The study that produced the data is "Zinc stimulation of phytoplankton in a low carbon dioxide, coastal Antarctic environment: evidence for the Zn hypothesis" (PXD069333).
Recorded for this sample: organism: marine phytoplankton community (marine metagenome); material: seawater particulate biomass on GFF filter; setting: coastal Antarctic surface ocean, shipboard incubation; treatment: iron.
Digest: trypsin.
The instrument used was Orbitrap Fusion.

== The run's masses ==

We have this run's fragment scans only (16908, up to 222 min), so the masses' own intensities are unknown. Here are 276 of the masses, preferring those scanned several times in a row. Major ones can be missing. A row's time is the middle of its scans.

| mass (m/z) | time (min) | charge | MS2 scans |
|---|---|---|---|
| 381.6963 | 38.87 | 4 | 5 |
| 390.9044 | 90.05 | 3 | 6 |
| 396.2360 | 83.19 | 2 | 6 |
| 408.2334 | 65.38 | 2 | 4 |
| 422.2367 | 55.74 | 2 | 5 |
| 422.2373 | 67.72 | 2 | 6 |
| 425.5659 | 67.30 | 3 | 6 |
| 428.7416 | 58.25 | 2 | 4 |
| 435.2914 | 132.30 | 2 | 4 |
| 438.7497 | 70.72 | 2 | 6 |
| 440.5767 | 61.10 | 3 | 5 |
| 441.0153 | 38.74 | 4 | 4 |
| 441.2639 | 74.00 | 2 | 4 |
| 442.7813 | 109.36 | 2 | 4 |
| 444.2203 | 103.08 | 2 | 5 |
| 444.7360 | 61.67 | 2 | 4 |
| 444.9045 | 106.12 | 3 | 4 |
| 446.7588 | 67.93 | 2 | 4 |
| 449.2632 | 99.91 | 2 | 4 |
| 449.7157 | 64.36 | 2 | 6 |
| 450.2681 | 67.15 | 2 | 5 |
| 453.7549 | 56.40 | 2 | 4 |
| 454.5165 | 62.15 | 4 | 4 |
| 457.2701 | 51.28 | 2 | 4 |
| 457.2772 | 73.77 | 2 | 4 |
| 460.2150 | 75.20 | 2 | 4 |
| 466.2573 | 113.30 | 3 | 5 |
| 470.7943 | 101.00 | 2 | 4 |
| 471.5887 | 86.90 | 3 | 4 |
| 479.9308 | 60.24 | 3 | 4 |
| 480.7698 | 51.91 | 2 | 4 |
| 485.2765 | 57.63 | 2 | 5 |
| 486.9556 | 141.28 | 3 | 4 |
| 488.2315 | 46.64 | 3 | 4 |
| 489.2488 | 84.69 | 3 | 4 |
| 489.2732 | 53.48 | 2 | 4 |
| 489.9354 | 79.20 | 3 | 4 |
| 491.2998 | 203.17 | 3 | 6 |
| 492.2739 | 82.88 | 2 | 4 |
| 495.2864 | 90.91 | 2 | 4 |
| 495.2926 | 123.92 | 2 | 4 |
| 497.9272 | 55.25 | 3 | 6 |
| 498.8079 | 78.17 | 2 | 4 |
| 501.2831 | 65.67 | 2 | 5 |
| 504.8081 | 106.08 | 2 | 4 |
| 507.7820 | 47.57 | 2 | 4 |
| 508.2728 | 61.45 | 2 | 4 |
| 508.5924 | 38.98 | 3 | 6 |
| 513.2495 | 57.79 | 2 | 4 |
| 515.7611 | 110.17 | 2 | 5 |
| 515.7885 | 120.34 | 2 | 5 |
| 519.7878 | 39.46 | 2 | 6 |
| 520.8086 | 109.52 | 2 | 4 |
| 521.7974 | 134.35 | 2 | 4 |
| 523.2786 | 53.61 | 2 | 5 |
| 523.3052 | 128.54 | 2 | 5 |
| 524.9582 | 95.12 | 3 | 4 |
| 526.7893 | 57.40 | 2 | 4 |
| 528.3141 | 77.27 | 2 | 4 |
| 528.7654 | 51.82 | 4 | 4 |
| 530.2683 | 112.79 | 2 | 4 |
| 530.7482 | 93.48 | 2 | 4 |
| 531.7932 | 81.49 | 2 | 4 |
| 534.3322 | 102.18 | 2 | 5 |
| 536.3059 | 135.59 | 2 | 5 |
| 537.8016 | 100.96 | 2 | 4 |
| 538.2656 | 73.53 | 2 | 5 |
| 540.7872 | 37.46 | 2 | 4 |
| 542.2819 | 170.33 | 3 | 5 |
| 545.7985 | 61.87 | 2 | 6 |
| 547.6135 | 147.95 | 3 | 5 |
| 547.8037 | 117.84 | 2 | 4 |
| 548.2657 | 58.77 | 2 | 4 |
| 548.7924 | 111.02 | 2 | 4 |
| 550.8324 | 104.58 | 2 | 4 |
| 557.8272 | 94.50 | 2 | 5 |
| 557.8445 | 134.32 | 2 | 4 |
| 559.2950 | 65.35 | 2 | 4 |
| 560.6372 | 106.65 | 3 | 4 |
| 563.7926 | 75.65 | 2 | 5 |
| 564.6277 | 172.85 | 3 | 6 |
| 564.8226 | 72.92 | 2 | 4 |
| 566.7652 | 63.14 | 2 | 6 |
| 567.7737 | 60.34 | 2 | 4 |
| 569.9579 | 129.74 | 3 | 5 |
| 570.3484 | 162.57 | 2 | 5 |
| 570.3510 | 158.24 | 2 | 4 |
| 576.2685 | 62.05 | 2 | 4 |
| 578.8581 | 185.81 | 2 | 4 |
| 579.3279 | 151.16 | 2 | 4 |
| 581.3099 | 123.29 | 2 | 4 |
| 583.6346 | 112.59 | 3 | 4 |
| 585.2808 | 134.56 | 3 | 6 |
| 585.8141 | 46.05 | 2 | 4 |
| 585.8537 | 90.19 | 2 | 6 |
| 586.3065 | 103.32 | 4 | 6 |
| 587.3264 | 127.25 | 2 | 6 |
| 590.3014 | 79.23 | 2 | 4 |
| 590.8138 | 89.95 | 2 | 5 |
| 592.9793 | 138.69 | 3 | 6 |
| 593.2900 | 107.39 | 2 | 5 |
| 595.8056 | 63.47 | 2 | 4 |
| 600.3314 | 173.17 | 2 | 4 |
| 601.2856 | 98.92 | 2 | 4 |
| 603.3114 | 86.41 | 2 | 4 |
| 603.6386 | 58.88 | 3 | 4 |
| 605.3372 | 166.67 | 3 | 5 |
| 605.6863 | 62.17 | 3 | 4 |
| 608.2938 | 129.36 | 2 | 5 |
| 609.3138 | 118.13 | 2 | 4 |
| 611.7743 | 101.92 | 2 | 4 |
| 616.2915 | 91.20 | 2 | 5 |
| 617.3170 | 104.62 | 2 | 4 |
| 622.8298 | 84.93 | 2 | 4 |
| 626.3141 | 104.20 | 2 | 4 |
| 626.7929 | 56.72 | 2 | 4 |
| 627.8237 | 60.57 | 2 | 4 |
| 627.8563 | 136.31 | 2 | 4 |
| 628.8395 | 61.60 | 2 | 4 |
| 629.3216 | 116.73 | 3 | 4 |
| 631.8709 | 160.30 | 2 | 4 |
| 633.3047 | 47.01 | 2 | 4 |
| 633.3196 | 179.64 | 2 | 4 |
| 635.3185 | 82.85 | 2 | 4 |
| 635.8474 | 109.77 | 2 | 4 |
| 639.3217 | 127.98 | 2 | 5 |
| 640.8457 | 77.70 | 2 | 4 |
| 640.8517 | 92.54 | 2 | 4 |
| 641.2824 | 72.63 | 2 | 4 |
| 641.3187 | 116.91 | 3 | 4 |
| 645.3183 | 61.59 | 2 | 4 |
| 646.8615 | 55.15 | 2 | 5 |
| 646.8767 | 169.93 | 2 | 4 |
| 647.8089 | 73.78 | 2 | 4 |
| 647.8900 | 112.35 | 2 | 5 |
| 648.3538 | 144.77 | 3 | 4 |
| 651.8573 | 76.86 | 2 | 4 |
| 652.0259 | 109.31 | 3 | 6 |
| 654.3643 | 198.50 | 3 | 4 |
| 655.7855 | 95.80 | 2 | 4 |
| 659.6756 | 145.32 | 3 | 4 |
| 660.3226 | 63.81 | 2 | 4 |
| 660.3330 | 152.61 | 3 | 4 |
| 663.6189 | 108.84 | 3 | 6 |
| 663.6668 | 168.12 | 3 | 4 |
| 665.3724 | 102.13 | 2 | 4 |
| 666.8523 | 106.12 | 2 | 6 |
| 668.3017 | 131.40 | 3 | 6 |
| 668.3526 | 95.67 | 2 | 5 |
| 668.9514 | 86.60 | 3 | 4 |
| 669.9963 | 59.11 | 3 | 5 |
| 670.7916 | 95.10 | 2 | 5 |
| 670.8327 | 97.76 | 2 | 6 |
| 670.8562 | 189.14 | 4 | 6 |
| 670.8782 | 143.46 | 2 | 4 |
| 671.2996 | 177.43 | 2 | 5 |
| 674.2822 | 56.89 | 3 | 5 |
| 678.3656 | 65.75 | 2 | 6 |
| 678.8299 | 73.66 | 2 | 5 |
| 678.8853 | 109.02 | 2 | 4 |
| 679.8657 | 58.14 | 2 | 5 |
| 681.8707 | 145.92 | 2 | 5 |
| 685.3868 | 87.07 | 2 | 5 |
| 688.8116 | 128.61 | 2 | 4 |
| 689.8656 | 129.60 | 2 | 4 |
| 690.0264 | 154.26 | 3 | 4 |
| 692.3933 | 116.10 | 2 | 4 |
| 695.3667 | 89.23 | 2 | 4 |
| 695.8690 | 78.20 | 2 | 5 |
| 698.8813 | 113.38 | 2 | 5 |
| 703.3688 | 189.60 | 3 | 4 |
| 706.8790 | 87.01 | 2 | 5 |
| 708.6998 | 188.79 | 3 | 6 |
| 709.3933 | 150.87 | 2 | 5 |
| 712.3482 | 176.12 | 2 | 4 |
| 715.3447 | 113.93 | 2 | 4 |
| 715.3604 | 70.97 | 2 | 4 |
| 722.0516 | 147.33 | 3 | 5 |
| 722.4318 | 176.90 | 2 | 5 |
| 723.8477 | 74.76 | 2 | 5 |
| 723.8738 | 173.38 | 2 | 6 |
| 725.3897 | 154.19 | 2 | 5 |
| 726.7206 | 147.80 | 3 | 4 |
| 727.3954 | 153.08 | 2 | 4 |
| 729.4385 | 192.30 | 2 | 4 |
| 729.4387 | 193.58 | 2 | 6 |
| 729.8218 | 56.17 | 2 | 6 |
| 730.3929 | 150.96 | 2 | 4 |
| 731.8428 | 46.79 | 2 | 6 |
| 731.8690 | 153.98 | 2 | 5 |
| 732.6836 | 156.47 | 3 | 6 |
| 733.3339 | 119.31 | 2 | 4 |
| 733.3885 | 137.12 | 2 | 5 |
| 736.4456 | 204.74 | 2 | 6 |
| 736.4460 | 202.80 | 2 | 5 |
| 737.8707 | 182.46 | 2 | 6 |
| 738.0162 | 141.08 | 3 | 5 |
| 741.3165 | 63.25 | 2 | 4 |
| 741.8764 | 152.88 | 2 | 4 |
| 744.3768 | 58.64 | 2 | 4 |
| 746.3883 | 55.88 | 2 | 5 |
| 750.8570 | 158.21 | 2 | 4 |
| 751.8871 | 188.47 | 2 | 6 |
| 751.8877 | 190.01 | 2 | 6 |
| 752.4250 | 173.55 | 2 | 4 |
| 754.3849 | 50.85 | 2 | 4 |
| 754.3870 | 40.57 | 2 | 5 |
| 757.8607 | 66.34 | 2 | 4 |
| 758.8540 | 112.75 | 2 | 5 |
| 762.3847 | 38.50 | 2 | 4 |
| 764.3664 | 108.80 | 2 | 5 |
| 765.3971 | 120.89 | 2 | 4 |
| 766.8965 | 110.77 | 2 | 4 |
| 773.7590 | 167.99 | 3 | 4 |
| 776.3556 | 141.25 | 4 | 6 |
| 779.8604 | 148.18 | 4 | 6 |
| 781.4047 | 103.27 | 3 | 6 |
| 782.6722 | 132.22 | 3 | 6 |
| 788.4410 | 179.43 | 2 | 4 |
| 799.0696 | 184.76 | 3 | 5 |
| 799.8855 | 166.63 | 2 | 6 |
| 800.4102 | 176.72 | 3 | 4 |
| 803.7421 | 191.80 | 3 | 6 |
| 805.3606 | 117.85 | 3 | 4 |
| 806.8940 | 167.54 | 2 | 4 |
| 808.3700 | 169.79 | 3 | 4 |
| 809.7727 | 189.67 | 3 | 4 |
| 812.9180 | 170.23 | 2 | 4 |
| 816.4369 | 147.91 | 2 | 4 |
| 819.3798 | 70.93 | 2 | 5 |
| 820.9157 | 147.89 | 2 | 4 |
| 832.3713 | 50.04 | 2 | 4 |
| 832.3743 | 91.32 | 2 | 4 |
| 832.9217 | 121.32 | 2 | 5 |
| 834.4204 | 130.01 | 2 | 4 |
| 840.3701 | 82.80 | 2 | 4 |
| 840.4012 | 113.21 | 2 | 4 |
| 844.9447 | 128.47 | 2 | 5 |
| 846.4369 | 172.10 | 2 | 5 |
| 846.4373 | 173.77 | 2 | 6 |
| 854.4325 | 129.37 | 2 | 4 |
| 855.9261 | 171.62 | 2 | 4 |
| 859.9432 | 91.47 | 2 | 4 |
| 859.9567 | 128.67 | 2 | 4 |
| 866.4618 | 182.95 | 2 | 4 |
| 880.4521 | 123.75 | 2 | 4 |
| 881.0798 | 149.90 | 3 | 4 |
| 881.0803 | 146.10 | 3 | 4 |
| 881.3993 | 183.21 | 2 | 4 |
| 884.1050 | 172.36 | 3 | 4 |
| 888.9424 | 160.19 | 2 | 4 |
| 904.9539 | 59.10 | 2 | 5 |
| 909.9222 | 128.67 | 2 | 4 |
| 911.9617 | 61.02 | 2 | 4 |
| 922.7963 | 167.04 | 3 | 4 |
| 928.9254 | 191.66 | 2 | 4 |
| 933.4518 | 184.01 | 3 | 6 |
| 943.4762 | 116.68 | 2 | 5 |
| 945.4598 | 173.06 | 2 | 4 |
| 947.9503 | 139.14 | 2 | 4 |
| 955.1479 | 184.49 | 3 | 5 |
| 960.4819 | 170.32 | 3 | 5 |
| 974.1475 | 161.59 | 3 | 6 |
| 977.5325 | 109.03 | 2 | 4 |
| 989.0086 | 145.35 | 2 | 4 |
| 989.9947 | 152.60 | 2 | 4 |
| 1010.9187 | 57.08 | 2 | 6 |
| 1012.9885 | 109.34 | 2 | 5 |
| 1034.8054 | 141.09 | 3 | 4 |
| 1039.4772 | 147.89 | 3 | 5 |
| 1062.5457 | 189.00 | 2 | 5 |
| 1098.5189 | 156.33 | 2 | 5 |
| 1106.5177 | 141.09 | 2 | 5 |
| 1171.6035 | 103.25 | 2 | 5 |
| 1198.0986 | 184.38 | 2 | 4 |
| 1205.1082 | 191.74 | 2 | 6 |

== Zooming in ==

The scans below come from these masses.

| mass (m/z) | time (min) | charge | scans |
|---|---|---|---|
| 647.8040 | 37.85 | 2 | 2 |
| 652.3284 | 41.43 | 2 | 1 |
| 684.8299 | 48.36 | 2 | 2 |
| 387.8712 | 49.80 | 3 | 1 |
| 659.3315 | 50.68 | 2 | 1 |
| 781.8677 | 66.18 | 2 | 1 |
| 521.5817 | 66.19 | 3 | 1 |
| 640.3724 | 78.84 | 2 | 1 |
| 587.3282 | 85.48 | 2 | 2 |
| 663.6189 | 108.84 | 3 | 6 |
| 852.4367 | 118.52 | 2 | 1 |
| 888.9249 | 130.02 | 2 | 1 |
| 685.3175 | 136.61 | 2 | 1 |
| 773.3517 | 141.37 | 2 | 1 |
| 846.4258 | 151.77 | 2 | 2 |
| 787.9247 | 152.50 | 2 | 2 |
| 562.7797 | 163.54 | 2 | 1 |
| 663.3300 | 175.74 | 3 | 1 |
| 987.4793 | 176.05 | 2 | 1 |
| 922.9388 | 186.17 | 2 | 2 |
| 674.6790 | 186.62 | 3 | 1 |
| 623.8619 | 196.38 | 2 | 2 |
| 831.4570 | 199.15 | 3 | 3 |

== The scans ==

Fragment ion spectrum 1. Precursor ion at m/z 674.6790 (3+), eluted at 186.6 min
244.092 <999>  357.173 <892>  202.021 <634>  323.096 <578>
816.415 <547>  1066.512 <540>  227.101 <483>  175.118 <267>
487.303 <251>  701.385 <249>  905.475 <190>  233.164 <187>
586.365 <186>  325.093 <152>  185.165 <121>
Peptide candidates:
#1 DQLIFPEISYDDVAQLR	99%
Assigned peaks:
m/z 175.118: y1
m/z 227.101: internal-PE
m/z 244.092: b2
m/z 357.173: b3
m/z 487.303: y4
m/z 586.365: y5
m/z 701.385: y6
m/z 816.415: y7
m/z 1066.512: y9

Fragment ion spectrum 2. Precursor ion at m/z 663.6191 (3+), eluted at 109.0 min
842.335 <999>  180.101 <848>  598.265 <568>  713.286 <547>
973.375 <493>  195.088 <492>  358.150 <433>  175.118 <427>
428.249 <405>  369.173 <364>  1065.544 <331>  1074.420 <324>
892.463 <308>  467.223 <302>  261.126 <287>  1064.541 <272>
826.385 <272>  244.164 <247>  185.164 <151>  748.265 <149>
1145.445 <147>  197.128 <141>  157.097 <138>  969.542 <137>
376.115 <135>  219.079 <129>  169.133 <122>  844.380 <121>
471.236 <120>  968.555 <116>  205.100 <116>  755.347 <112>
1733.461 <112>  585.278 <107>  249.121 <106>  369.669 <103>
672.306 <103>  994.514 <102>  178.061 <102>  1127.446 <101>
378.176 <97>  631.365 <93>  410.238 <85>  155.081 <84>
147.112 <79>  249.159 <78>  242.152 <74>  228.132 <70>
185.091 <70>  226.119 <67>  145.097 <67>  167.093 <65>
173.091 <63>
Peptide candidates:
#1 GHYLNSTAATMEDMYER	99%
Assigned peaks:
m/z 145.097: internal-TA-CO
m/z 155.081: internal-TA-H2O
m/z 167.093: a2
m/z 173.091: internal-TA
m/z 175.118: y1
m/z 195.088: b2
m/z 228.132: internal-LN
m/z 358.150: b3
m/z 376.115: internal-MED
m/z 378.176: b7-H2O 2+
m/z 467.223: y3
m/z 471.236: b4
m/z 585.278: b5
m/z 598.265: y4
m/z 672.306: b6
m/z 713.286: y5
m/z 755.347: b7-H2O
m/z 826.385: b8-H2O
m/z 842.335: y6
m/z 844.380: b8
m/z 973.375: y7
m/z 1074.420: y8
m/z 1127.446: y9-H2O
m/z 1145.445: y9

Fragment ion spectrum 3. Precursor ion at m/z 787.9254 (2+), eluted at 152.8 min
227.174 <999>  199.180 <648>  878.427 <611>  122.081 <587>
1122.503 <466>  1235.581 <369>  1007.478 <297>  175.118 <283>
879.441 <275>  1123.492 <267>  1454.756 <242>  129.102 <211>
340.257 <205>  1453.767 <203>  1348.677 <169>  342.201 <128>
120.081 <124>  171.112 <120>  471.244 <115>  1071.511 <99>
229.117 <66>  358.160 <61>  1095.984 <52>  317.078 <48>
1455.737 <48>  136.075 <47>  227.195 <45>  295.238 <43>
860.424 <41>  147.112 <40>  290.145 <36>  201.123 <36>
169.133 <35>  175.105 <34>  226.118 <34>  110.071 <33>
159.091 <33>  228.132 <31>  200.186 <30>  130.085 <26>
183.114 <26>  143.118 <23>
Peptide candidates:
#1 ILILDEPTNYLDR	98%
Assigned peaks:
m/z 136.075: imm. Y
m/z 175.118: y1
m/z 199.180: a2
m/z 201.123: internal-LD-CO
m/z 227.174: b2
m/z 229.117: internal-LD
m/z 290.145: y2
m/z 340.257: b3
m/z 342.201: internal-ILD
m/z 358.160: internal-LDE
m/z 471.244: internal-ILDE
m/z 860.424: y7-H2O
m/z 878.427: y7
m/z 1007.478: y8
m/z 1122.503: y9
m/z 1235.581: y10
m/z 1348.677: y11

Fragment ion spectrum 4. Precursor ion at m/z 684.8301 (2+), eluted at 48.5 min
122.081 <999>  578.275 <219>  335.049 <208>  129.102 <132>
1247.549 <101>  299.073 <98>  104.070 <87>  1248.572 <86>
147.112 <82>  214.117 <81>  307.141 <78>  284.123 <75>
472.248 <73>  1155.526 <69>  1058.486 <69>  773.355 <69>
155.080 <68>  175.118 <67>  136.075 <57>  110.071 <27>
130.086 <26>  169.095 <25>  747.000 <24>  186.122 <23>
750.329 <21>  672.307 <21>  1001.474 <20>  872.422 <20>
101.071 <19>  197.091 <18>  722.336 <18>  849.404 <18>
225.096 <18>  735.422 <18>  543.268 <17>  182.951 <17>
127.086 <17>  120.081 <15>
Peptide candidates:
#1 VNPGEVTEHVC(cam)K	99%
Assigned peaks:
m/z 110.071: imm. H
m/z 129.102: y1-H2O
m/z 130.086: y1-NH3
m/z 147.112: y1
m/z 186.122: a2
m/z 197.091: b2-NH3
m/z 214.117: b2
m/z 284.123: internal-PGE
m/z 307.141: y2
m/z 543.268: y4
m/z 578.275: y10 2+
m/z 672.307: y5
m/z 773.355: y6
m/z 872.422: y7
m/z 1001.474: y8
m/z 1058.486: y9
m/z 1155.526: y10

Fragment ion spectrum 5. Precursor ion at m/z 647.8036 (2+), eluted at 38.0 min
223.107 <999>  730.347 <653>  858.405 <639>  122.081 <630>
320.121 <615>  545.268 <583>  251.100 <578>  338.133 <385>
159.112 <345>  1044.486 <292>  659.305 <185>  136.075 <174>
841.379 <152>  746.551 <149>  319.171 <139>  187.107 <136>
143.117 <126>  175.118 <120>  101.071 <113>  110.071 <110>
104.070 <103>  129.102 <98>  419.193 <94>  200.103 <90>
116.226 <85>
Peptide candidates:
#1 SYSVQANPEGSR	99%
Assigned peaks:
m/z 101.071: imm. Q
m/z 136.075: imm. Y
m/z 159.112: internal-SV-CO
m/z 175.118: y1
m/z 187.107: internal-SV
m/z 200.103: internal-QA
m/z 223.107: a2
m/z 251.100: b2
m/z 319.171: y3
m/z 320.121: b3-H2O
m/z 338.133: b3
m/z 419.193: b4-H2O
m/z 545.268: y5
m/z 659.305: y6
m/z 730.347: y7
m/z 841.379: y8-NH3
m/z 858.405: y8
m/z 1044.486: y10

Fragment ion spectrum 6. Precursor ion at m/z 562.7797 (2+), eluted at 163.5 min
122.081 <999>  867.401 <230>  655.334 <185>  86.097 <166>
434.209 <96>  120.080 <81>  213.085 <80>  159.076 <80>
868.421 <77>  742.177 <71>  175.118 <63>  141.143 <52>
Peptide candidates:
#1 SAVKEAC(cam)GFR	75%
#2 something unlisted	25%
Assigned peaks:
m/z 120.080: imm. F
m/z 159.076: b2
m/z 175.118: y1
m/z 434.209: y7 2+
m/z 867.401: y7

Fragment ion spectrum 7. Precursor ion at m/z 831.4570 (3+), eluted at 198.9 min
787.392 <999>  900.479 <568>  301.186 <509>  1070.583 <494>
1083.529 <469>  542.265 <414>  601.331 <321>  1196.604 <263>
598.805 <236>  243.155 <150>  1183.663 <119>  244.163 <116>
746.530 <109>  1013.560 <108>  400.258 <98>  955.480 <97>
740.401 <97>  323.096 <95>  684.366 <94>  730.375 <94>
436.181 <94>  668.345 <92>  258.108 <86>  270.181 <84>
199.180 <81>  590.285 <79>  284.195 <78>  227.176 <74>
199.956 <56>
Peptide candidates:
#1 LGHNFVGTEQILLGLIGEGSGVGPK	99%
Assigned peaks:
m/z 199.180: internal-IL-CO
m/z 227.176: internal-IL
m/z 244.163: y2
m/z 258.108: internal-EQ
m/z 284.195: internal-LLG
m/z 301.186: y3
m/z 400.258: y4
m/z 542.265: b10 2+
m/z 590.285: b11-NH3 2+
m/z 598.805: b11 2+
m/z 601.331: y7
m/z 668.345: b6
m/z 730.375: y8
m/z 740.401: b14 2+
m/z 787.392: y9
m/z 900.479: y10
m/z 1013.560: y11
m/z 1070.583: y12
m/z 1083.529: b10
m/z 1183.663: y13
m/z 1196.604: b11

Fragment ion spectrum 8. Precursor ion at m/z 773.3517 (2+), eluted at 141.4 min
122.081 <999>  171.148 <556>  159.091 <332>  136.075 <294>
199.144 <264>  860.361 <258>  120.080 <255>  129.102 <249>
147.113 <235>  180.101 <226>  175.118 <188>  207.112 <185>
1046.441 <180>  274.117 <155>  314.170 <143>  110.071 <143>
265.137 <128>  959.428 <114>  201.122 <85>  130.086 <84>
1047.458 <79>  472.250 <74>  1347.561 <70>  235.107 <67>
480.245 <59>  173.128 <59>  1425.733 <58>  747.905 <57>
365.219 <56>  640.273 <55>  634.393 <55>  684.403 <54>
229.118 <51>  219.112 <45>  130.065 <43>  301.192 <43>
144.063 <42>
Peptide candidates:
#1 VVDWSVGYC(cam)DFAK	99%
Assigned peaks:
m/z 120.080: imm. F
m/z 129.102: y1-H2O
m/z 130.086: y1-NH3
m/z 136.075: imm. Y
m/z 147.113: y1
m/z 159.091: imm. W
m/z 171.148: a2
m/z 199.144: b2
m/z 201.122: y2-NH3
m/z 219.112: internal-FA
m/z 274.117: internal-WS
m/z 314.170: b3
m/z 365.219: y3
m/z 480.245: y4
m/z 640.273: y5
m/z 860.361: y7
m/z 959.428: y8
m/z 1347.561: y11

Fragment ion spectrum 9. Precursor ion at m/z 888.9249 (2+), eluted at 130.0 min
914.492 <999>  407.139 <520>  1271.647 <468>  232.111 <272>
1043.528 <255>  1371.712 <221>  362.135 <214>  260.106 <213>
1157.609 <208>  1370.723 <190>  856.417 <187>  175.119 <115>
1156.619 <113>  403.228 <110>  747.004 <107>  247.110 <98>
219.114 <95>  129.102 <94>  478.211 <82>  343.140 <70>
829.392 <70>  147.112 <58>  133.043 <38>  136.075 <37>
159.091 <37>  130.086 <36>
Peptide candidates:
#1 C(cam)VM(ox)VDLEPTVVDEVR	99%
Assigned peaks:
m/z 133.043: a1
m/z 175.119: y1
m/z 219.114: internal-VM(ox)-CO
m/z 232.111: a2
m/z 247.110: internal-VM(ox)
m/z 260.106: b2
m/z 362.135: internal-M(ox)VD
m/z 403.228: y3
m/z 407.139: b3
m/z 914.492: y8
m/z 1043.528: y9
m/z 1156.619: y10
m/z 1271.647: y11
m/z 1370.723: y12

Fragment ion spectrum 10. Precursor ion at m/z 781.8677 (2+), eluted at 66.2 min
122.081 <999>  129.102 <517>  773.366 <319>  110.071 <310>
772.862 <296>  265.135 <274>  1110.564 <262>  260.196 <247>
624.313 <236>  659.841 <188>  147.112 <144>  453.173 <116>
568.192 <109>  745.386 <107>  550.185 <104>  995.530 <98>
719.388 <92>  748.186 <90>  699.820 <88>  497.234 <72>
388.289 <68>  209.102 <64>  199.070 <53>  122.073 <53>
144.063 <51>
Peptide candidates:
#1 EDAHDYLSEDKLK	99%
Assigned peaks:
m/z 110.071: imm. H
m/z 129.102: y1-H2O
m/z 147.112: y1
m/z 209.102: internal-AH
m/z 260.196: y2
m/z 388.289: y3
m/z 453.173: b4
m/z 550.185: b5-H2O
m/z 568.192: b5
m/z 624.313: y10 2+
m/z 659.841: y11 2+
m/z 719.388: y6
m/z 772.862: precursor-H2O 2+
m/z 773.366: precursor-H2O 2+ iso1
m/z 995.530: y8
m/z 1110.564: y9

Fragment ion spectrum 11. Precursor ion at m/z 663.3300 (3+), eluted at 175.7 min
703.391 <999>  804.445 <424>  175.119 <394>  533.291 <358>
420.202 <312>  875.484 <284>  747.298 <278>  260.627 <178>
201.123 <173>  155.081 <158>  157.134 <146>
Peptide candidates:
#1 VGLTNYAAC(cam)YATGLLC(pam)AR	40%
#2 something unlisted	60%
Assigned peaks:
m/z 175.119: y1
m/z 420.202: y3
m/z 533.291: y4
m/z 703.391: y6
m/z 804.445: y7
m/z 875.484: y8

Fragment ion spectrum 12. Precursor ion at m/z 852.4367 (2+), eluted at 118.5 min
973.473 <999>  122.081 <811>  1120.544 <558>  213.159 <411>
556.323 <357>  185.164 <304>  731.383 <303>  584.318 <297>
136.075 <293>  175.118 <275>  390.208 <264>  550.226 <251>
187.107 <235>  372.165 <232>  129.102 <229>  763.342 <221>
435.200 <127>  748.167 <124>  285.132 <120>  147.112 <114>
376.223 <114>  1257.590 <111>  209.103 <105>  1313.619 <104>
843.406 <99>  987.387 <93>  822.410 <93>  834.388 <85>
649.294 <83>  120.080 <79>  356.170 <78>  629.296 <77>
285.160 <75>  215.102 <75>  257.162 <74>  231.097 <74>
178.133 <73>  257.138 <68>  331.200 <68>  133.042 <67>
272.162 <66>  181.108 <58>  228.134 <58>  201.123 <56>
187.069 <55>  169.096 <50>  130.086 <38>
Peptide candidates:
#1 LVYAHFPINVNC(cam)EK	90%
Assigned peaks:
m/z 120.080: imm. F
m/z 129.102: y1-H2O
m/z 130.086: y1-NH3
m/z 133.042: imm. C(cam)
m/z 136.075: imm. Y
m/z 147.112: y1
m/z 181.108: internal-AH-CO
m/z 185.164: a2
m/z 209.103: internal-AH
m/z 213.159: b2
m/z 228.134: internal-IN
m/z 257.138: internal-HF-CO
m/z 285.132: internal-HF
m/z 356.170: internal-AHF
m/z 372.165: internal-YAH
m/z 376.223: b3
m/z 550.226: y4
m/z 556.323: a5
m/z 584.318: b5
m/z 629.296: y10 2+
m/z 649.294: y5
m/z 731.383: b6
m/z 763.342: y6
m/z 973.473: y8
m/z 1120.544: y9
m/z 1257.590: y10

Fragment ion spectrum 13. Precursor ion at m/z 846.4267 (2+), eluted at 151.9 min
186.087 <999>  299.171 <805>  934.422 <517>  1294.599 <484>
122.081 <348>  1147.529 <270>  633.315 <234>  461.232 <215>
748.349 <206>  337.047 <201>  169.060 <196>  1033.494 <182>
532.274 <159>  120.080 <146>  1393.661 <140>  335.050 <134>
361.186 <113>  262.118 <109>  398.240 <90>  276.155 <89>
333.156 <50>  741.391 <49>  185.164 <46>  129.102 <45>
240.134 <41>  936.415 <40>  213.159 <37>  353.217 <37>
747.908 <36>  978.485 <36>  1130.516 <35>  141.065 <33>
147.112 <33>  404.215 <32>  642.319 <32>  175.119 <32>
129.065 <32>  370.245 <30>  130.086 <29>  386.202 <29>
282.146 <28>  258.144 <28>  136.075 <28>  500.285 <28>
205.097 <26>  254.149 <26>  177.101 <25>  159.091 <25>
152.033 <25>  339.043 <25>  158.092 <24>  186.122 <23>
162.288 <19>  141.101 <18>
Peptide candidates:
#1 GAIRFNVWDTAGQEK	99%
Assigned peaks:
m/z 120.080: imm. F
m/z 129.065: b2
m/z 129.102: y1-H2O
m/z 130.086: y1-NH3
m/z 147.112: y1
m/z 158.092: internal-GQ-CO
m/z 159.091: imm. W
m/z 186.087: internal-GQ
m/z 258.144: y2-H2O
m/z 262.118: internal-FN
m/z 276.155: y2
m/z 361.186: internal-FNV
m/z 386.202: y3-H2O
m/z 404.215: y3
m/z 461.232: y4
m/z 532.274: y5
m/z 633.315: y6
m/z 741.391: b7-NH3
m/z 748.349: y7
m/z 934.422: y8
m/z 1033.494: y9
m/z 1130.516: y10-NH3
m/z 1147.529: y10
m/z 1294.599: y11

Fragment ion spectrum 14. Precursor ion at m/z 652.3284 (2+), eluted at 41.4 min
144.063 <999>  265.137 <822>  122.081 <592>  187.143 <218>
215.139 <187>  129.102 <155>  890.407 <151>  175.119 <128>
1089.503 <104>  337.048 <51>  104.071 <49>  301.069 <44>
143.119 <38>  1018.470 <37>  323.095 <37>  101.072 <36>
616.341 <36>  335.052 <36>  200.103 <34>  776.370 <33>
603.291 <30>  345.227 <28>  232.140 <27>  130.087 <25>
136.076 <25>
Peptide candidates:
#1 TLAQNC(cam)GADVVR	90%
Assigned peaks:
m/z 101.072: imm. Q
m/z 175.119: y1
m/z 187.143: a2
m/z 215.139: b2
m/z 616.341: y6
m/z 776.370: y7
m/z 890.407: y8
m/z 1018.470: y9
m/z 1089.503: y10

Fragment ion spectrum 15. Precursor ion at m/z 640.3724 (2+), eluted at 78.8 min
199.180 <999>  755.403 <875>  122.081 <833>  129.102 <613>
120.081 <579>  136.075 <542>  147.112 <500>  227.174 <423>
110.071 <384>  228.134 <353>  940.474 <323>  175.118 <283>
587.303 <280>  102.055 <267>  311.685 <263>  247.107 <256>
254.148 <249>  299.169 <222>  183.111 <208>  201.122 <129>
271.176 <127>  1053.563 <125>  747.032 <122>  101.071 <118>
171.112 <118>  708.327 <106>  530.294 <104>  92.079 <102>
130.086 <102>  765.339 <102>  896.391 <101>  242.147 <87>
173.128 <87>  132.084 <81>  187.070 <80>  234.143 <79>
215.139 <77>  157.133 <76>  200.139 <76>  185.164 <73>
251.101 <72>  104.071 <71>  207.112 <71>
Peptide candidates:
#1 LILGGAPAGPAGTGK	45%
#2 LLLGGAPAGPAGTGK	45%
The sequence fits with Ile and with Leu.
Assigned peaks, assuming the first:
m/z 129.102: y1-H2O
m/z 130.086: y1-NH3
m/z 147.112: y1
m/z 199.180: a2
m/z 227.174: b2
m/z 228.134: internal-LGG
m/z 299.169: internal-LGGA
m/z 530.294: y6
m/z 587.303: y7
m/z 755.403: y9
m/z 940.474: y12
m/z 1053.563: y13

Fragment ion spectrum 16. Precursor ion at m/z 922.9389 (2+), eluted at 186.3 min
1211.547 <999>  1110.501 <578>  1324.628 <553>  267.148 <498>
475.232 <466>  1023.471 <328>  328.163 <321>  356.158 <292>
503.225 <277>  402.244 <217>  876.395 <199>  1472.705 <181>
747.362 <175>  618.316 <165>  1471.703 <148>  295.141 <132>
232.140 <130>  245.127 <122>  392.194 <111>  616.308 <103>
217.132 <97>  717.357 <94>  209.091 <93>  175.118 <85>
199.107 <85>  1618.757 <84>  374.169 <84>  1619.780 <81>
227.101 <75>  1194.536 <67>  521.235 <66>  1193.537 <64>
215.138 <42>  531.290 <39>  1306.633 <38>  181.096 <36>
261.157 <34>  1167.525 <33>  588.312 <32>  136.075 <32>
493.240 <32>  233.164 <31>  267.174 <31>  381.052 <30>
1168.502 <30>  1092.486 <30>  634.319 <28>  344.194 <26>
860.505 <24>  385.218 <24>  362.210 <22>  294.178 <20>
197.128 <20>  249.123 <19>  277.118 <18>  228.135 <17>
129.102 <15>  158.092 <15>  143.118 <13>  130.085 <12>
Peptide candidates:
#1 EPFFLSGTNYNEALSR	90%
Assigned peaks:
m/z 136.075: imm. Y
m/z 158.092: y1-NH3
m/z 175.118: y1
m/z 199.107: a2
m/z 209.091: b2-H2O
m/z 227.101: b2
m/z 233.164: internal-FL-CO
m/z 245.127: y2-NH3
m/z 261.157: internal-FL
m/z 267.148: internal-FF-CO
m/z 295.141: internal-FF
m/z 356.158: b3-H2O
m/z 374.169: b3
m/z 392.194: internal-PFF
m/z 493.240: a4
m/z 503.225: b4-H2O
m/z 521.235: b4
m/z 616.308: b5-H2O
m/z 634.319: b5
m/z 1193.537: y11-H2O
m/z 1194.536: y11-NH3
m/z 1211.547: y11
m/z 1306.633: y12-H2O
m/z 1324.628: y12
m/z 1471.703: y13
m/z 1472.705: y13 iso1
m/z 1618.757: y14

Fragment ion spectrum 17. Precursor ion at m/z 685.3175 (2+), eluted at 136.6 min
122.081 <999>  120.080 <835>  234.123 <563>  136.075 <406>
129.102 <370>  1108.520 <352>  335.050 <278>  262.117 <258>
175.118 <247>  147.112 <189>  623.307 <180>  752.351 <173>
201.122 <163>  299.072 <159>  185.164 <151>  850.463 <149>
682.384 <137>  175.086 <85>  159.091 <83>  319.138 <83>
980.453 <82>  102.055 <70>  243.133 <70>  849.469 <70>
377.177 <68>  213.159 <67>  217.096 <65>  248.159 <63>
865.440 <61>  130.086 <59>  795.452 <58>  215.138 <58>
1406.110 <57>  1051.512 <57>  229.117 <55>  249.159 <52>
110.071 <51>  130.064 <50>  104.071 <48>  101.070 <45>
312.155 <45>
Peptide candidates:
#1 NFGADLEFVSDR	90%
Assigned peaks:
m/z 102.055: imm. E
m/z 120.080: imm. F
m/z 175.118: y1
m/z 201.122: internal-DL-CO
m/z 215.138: internal-LE-CO
m/z 229.117: internal-DL
m/z 234.123: a2
m/z 243.133: internal-LE
m/z 262.117: b2
m/z 319.138: b3
m/z 377.177: y3
m/z 623.307: y5
m/z 752.351: y6
m/z 865.440: y7
m/z 980.453: y8
m/z 1051.512: y9
m/z 1108.520: y10

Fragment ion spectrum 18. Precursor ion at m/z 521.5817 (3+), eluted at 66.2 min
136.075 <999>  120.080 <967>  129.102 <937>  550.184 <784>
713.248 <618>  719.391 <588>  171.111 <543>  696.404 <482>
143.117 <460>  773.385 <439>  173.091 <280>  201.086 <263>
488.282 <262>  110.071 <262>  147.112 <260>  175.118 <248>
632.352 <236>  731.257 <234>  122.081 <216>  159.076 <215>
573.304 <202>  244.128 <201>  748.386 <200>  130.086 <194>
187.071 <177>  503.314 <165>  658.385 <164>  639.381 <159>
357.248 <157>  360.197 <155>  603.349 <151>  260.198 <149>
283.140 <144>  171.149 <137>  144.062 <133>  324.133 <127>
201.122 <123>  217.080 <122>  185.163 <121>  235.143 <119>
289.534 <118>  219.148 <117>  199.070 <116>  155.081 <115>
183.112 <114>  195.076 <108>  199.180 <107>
Same neutral mass as scan 10, in a different charge state and at about the same time. Shared peaks include that scan's y1, y2 and y6.
Peptide candidates:
#1 EDAHDYLSEDKLK	99%
Assigned peaks:
m/z 110.071: imm. H
m/z 129.102: y1-H2O
m/z 130.086: y1-NH3
m/z 136.075: imm. Y
m/z 147.112: y1
m/z 217.080: a2
m/z 260.198: y2
m/z 360.197: y6 2+
m/z 503.314: y4
m/z 550.184: b5-H2O
m/z 632.352: y5
m/z 713.248: b6-H2O
m/z 719.391: y6
m/z 731.257: b6

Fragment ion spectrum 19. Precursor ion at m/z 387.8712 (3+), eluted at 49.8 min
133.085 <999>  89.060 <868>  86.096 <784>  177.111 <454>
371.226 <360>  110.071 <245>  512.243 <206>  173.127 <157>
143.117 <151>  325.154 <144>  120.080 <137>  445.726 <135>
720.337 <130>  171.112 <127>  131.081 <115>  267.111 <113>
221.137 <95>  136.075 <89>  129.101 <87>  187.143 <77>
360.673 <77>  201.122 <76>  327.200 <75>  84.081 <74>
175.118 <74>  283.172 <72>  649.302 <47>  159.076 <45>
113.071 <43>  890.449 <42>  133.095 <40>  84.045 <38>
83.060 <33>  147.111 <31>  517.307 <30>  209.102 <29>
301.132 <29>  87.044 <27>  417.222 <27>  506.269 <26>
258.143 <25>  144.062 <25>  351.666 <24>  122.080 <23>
Peptide candidates:
#1 ASLGLAHSYSR	99%
Assigned peaks:
m/z 86.096: imm. L/I
m/z 110.071: imm. H
m/z 131.081: a2
m/z 136.075: imm. Y
m/z 159.076: b2
m/z 175.118: y1
m/z 258.143: internal-SLG
m/z 325.154: y5 2+
m/z 351.666: y6-H2O 2+
m/z 360.673: y6 2+
m/z 371.226: internal-SLGL
m/z 445.726: y8 2+
m/z 512.243: y4
m/z 649.302: y5
m/z 720.337: y6
m/z 890.449: y8

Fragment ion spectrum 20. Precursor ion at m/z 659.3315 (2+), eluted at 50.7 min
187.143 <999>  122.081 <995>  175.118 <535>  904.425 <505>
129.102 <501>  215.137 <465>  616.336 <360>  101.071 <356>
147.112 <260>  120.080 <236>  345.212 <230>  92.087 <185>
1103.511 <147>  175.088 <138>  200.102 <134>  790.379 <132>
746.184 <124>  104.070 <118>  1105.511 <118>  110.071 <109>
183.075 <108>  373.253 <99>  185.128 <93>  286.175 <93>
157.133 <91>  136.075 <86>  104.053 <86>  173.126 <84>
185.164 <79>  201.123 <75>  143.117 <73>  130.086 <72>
Relative to scan 14, this peptide measures about 14.01 Da heavier. Shared peaks include that scan's b2, y1 and y6. Shifted by that mass: scan 14's y7 to 790.379, y8 to 904.425, y10 to 1103.511.
Peptide candidates:
#1 TLAQNC(pam)GADVVR	90%
Assigned peaks:
m/z 101.071: imm. Q
m/z 157.133: internal-LA-CO
m/z 175.118: y1
m/z 185.128: internal-LA
m/z 187.143: a2
m/z 200.102: internal-AQ
m/z 215.137: b2
m/z 286.175: b3
m/z 373.253: y3
m/z 616.336: y6
m/z 790.379: y7
m/z 904.425: y8
m/z 1103.511: y10

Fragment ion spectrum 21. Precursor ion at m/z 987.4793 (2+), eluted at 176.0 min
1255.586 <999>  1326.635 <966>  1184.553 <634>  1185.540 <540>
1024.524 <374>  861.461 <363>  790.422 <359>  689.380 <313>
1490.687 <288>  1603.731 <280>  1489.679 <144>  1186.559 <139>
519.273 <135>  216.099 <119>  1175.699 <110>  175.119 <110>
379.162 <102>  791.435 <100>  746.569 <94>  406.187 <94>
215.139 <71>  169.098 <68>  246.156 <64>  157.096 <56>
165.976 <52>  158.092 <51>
Peptide candidates:
#1 VGLTNYAAC(cam)YATGLLC(cam)AR	99%
Assigned peaks:
m/z 157.096: b2
m/z 158.092: y1-NH3
m/z 175.119: y1
m/z 215.139: internal-LT
m/z 216.099: internal-TN
m/z 246.156: y2
m/z 379.162: internal-TNY
m/z 406.187: y3
m/z 519.273: y4
m/z 689.380: y6
m/z 790.422: b8
m/z 861.461: y8
m/z 1024.524: y9
m/z 1184.553: b11
m/z 1255.586: y11
m/z 1326.635: y12
m/z 1489.679: y13
m/z 1603.731: y14

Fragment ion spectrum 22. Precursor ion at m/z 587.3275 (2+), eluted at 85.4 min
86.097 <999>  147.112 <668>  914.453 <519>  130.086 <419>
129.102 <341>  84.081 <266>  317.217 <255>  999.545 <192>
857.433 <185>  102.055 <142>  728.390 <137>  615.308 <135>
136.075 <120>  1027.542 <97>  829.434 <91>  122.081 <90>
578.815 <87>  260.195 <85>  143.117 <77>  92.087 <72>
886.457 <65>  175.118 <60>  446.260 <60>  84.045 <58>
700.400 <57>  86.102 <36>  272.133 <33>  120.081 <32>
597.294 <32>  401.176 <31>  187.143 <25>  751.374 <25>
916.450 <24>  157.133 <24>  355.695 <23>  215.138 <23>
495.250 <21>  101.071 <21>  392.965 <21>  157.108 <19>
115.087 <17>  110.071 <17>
Peptide candidates: no confident match

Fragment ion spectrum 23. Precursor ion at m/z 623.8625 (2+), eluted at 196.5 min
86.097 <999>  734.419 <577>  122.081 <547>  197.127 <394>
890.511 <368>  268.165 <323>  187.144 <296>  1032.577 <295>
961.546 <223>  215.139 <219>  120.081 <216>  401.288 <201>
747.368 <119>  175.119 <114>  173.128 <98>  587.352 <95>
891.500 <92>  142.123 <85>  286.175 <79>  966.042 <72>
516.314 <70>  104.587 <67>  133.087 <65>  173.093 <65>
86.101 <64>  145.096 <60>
Peptide candidates:
#1 ITAAGVFADLLR	99%
Assigned peaks:
m/z 86.097: imm. L/I
m/z 120.081: imm. F
m/z 145.096: internal-TA-CO
m/z 173.093: internal-TA
m/z 175.119: y1
m/z 187.144: a2
m/z 197.127: b2-H2O
m/z 215.139: b2
m/z 268.165: b3-H2O
m/z 286.175: b3
m/z 401.288: y3
m/z 516.314: y4
m/z 587.352: y5
m/z 734.419: y6
m/z 890.511: y8
m/z 961.546: y9
m/z 1032.577: y10

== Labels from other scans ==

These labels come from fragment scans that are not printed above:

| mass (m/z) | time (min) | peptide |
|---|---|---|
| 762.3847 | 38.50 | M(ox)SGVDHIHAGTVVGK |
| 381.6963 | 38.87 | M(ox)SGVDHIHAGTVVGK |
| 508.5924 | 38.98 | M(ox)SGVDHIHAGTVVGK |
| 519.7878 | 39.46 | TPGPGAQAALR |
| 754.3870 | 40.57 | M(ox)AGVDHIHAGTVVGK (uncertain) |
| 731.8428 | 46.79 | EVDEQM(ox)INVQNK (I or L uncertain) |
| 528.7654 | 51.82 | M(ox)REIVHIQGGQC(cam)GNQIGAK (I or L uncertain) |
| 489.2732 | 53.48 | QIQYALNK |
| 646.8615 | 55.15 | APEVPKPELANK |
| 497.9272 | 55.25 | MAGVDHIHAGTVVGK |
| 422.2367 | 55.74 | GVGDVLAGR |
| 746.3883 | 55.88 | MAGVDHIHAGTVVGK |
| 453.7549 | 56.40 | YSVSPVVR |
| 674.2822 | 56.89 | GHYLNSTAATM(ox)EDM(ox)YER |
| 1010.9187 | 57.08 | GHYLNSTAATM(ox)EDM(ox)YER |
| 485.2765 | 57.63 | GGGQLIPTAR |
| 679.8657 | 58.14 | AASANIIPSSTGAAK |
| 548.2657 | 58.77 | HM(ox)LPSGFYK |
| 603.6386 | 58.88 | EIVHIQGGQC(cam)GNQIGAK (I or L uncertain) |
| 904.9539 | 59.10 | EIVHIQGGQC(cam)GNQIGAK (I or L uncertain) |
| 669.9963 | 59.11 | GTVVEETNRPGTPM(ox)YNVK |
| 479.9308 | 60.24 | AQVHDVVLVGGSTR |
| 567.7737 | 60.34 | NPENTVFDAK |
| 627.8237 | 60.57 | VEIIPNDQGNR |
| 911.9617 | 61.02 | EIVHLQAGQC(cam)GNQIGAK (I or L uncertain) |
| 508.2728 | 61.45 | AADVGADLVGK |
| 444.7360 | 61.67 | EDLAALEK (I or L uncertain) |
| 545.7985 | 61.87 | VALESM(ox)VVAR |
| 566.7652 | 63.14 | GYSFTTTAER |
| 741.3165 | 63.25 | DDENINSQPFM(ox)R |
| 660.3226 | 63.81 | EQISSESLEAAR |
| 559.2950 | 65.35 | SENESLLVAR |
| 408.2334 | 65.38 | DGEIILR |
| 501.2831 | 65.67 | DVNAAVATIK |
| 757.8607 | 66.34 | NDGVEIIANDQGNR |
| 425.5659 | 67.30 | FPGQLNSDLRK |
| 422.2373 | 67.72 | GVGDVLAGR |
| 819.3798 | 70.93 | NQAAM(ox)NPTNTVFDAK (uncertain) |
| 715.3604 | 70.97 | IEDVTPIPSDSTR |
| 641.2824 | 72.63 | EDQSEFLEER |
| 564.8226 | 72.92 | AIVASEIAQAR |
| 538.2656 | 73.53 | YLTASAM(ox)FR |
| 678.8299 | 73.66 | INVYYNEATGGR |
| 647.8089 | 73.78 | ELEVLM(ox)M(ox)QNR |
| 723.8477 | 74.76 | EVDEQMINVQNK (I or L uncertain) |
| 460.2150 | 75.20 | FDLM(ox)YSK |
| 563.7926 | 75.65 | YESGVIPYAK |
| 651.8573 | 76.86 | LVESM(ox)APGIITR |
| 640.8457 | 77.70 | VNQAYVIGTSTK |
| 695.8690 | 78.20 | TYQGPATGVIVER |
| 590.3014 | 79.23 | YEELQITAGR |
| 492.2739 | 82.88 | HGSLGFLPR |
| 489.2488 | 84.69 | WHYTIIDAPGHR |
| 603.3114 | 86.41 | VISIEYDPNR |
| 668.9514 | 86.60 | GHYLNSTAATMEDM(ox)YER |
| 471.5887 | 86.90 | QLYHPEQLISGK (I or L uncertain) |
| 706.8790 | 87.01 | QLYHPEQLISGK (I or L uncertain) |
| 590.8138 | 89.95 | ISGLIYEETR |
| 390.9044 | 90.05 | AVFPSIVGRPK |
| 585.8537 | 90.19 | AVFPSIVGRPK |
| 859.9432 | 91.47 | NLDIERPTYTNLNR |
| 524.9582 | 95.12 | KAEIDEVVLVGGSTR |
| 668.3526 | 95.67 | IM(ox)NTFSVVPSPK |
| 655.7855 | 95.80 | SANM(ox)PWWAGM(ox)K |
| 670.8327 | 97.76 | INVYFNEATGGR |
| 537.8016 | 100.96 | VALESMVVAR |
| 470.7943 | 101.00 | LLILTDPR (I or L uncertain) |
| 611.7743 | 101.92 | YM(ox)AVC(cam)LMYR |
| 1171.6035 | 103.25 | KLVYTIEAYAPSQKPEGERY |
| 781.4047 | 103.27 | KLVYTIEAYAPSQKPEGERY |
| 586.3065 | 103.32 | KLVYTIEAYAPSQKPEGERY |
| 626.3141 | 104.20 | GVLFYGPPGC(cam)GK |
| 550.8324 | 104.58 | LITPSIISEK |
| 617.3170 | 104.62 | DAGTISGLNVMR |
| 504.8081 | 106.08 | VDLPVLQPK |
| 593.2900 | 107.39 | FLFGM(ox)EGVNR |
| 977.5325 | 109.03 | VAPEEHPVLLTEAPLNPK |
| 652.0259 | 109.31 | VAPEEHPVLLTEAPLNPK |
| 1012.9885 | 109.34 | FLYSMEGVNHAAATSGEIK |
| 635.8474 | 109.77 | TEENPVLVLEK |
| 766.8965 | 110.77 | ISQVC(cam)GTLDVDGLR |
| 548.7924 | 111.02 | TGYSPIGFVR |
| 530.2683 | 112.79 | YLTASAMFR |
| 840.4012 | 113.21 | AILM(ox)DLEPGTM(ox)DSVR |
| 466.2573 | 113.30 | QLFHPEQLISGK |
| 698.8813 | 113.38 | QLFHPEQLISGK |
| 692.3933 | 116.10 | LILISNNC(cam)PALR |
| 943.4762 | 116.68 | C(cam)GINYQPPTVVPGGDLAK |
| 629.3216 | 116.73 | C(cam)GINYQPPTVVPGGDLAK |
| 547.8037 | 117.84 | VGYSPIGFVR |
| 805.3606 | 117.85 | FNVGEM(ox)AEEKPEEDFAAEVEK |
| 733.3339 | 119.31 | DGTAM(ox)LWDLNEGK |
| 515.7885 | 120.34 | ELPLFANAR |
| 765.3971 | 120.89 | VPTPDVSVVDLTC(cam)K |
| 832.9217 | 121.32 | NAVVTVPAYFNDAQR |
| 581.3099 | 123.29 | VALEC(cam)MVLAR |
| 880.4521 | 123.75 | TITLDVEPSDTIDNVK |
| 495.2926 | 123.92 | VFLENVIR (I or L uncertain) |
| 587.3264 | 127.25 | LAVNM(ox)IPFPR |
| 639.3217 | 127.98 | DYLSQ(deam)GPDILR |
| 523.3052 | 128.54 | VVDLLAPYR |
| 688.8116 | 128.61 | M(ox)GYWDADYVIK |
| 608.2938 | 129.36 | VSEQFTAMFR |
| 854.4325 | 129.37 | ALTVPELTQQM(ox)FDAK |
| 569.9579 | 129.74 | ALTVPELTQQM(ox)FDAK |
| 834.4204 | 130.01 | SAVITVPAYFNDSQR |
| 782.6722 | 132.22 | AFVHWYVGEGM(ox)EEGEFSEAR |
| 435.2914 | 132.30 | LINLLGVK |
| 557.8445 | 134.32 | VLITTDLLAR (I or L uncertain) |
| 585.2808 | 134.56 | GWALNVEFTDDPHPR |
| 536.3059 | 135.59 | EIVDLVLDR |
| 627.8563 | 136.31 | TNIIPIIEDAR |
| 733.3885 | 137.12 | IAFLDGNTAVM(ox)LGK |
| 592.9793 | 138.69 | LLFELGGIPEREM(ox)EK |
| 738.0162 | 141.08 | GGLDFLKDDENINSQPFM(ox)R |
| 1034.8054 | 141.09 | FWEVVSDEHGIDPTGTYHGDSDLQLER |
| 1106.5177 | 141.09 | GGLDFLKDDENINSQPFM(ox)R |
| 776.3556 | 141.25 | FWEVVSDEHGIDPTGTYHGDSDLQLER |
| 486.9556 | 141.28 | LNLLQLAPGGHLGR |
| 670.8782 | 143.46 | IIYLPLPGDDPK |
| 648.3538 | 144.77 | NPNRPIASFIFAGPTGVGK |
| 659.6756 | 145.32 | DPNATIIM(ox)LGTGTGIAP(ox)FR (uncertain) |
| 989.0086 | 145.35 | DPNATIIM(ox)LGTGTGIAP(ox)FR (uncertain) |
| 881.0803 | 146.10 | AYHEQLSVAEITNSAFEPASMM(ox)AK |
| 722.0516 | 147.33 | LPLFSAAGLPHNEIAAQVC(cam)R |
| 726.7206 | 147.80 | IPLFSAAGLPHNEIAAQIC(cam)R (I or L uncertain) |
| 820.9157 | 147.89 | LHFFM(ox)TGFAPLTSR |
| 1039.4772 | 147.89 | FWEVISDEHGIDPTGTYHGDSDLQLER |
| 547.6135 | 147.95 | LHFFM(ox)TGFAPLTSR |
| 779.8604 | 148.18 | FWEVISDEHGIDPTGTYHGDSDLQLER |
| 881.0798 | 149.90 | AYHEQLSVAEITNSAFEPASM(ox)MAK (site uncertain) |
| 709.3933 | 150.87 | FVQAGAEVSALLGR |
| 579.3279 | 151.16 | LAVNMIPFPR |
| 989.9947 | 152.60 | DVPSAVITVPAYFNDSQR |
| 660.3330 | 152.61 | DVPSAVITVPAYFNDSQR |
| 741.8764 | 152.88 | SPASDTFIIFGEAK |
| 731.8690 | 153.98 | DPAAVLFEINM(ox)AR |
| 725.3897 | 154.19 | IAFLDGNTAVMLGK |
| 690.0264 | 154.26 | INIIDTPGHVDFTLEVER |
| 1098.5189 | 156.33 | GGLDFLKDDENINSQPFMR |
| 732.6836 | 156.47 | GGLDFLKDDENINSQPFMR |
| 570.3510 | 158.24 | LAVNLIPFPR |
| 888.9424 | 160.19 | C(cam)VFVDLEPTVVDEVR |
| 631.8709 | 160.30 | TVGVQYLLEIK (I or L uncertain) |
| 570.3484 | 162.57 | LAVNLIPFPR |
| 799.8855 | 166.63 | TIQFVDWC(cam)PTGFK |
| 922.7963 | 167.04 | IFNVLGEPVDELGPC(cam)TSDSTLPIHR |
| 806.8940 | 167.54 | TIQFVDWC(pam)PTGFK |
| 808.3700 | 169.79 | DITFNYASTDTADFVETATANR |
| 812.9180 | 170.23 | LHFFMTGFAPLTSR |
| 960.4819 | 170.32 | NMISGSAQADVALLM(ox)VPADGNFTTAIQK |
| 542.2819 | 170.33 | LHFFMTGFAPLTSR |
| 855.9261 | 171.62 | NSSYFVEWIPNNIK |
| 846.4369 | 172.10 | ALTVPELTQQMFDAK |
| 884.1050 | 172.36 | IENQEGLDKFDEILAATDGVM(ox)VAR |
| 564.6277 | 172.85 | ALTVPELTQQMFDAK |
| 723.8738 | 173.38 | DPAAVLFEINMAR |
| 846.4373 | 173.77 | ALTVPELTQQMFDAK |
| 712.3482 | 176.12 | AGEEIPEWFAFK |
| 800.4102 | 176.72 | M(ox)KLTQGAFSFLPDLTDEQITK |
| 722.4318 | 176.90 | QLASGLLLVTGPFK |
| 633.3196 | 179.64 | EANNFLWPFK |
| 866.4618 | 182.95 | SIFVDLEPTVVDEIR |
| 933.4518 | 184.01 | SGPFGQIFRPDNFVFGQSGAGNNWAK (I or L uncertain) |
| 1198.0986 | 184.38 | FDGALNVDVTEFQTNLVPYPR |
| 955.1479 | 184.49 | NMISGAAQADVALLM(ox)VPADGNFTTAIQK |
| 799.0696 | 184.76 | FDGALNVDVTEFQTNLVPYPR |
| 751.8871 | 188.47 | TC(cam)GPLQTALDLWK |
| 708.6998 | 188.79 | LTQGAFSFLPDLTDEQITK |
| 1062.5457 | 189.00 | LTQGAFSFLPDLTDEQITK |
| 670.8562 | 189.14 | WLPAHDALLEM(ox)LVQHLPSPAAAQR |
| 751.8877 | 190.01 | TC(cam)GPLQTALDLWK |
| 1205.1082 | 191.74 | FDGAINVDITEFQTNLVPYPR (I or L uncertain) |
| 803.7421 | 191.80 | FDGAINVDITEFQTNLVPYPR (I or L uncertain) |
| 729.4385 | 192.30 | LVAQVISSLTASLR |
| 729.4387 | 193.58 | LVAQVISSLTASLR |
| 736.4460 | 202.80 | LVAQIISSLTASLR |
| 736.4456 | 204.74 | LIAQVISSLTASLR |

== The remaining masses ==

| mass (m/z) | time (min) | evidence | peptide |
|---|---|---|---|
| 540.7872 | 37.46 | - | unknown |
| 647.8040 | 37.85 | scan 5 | SYSVQANPEGSR |
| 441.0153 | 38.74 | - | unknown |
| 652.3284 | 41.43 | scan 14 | TLAQNC(cam)GADVVR |
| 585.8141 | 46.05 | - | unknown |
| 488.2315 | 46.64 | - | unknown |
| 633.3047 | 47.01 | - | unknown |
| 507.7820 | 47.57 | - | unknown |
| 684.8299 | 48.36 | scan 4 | VNPGEVTEHVC(cam)K |
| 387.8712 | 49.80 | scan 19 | ASLGLAHSYSR |
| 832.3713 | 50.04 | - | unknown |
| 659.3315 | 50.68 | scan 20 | TLAQNC(pam)GADVVR |
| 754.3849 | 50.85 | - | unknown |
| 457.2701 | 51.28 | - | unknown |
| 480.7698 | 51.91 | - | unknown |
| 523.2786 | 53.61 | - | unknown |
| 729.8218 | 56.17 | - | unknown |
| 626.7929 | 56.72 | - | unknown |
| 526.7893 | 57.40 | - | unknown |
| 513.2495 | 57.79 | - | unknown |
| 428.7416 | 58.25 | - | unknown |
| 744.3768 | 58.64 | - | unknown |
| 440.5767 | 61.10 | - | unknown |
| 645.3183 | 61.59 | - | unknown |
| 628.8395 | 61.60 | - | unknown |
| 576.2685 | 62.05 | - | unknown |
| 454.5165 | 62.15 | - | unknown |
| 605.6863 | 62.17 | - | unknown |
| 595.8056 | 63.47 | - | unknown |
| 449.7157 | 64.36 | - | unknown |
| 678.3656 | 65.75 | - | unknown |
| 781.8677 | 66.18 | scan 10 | EDAHDYLSEDKLK |
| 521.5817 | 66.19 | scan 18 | EDAHDYLSEDKLK |
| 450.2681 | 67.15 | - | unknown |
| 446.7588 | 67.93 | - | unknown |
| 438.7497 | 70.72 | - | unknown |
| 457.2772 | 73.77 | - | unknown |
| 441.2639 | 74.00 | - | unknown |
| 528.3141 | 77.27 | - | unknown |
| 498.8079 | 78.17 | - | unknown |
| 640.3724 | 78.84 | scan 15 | LILGGAPAGPAGTGK (I or L uncertain) |
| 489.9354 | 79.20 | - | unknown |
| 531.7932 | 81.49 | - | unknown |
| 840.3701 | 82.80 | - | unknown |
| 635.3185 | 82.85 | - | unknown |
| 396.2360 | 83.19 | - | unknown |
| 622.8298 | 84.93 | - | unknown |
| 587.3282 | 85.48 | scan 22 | unknown |
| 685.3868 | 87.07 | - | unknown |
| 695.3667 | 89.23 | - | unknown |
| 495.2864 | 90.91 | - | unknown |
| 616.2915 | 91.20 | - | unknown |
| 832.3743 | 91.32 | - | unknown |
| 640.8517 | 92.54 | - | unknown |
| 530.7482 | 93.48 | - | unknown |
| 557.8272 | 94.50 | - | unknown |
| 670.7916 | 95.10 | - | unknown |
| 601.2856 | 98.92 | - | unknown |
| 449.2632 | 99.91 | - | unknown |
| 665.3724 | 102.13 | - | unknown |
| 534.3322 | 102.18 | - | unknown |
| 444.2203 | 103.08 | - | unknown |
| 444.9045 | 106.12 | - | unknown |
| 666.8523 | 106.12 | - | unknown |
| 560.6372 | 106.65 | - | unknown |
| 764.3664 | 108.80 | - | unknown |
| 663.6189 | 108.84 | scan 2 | GHYLNSTAATMEDMYER |
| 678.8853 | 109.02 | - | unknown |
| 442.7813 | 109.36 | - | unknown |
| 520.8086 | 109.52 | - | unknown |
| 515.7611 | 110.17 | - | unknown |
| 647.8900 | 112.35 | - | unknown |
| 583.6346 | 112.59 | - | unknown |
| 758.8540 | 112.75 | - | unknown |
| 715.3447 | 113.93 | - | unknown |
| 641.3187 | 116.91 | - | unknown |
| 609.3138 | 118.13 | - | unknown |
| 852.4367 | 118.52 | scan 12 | LVYAHFPINVNC(cam)EK |
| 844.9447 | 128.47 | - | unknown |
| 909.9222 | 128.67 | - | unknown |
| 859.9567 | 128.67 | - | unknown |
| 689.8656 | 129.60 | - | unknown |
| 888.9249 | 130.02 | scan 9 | C(cam)VM(ox)VDLEPTVVDEVR |
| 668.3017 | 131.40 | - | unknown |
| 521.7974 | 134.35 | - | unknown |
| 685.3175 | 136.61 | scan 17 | NFGADLEFVSDR |
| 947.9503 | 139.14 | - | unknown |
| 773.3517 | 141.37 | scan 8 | VVDWSVGYC(cam)DFAK |
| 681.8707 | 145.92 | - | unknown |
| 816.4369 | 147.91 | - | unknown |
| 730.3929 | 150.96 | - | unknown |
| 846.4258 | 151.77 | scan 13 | GAIRFNVWDTAGQEK |
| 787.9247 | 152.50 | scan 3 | ILILDEPTNYLDR |
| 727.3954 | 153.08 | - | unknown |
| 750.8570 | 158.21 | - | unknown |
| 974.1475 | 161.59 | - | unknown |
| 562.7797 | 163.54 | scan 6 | SAVKEAC(cam)GFR (uncertain) |
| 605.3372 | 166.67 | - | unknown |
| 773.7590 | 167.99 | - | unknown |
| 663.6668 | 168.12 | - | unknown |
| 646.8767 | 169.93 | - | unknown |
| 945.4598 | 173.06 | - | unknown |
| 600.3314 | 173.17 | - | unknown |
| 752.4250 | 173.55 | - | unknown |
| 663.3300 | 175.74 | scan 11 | VGLTNYAAC(cam)YATGLLC(pam)AR (only a guess) |
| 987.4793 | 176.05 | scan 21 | VGLTNYAAC(cam)YATGLLC(cam)AR |
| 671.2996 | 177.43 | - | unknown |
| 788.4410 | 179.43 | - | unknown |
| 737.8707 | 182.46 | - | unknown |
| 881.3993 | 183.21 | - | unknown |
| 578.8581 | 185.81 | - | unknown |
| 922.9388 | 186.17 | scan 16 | EPFFLSGTNYNEALSR |
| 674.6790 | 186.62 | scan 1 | DQLIFPEISYDDVAQLR |
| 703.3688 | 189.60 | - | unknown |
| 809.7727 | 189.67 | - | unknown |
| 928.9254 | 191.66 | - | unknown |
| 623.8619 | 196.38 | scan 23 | ITAAGVFADLLR |
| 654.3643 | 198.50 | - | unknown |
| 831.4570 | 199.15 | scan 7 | LGHNFVGTEQILLGLIGEGSGVGPK |
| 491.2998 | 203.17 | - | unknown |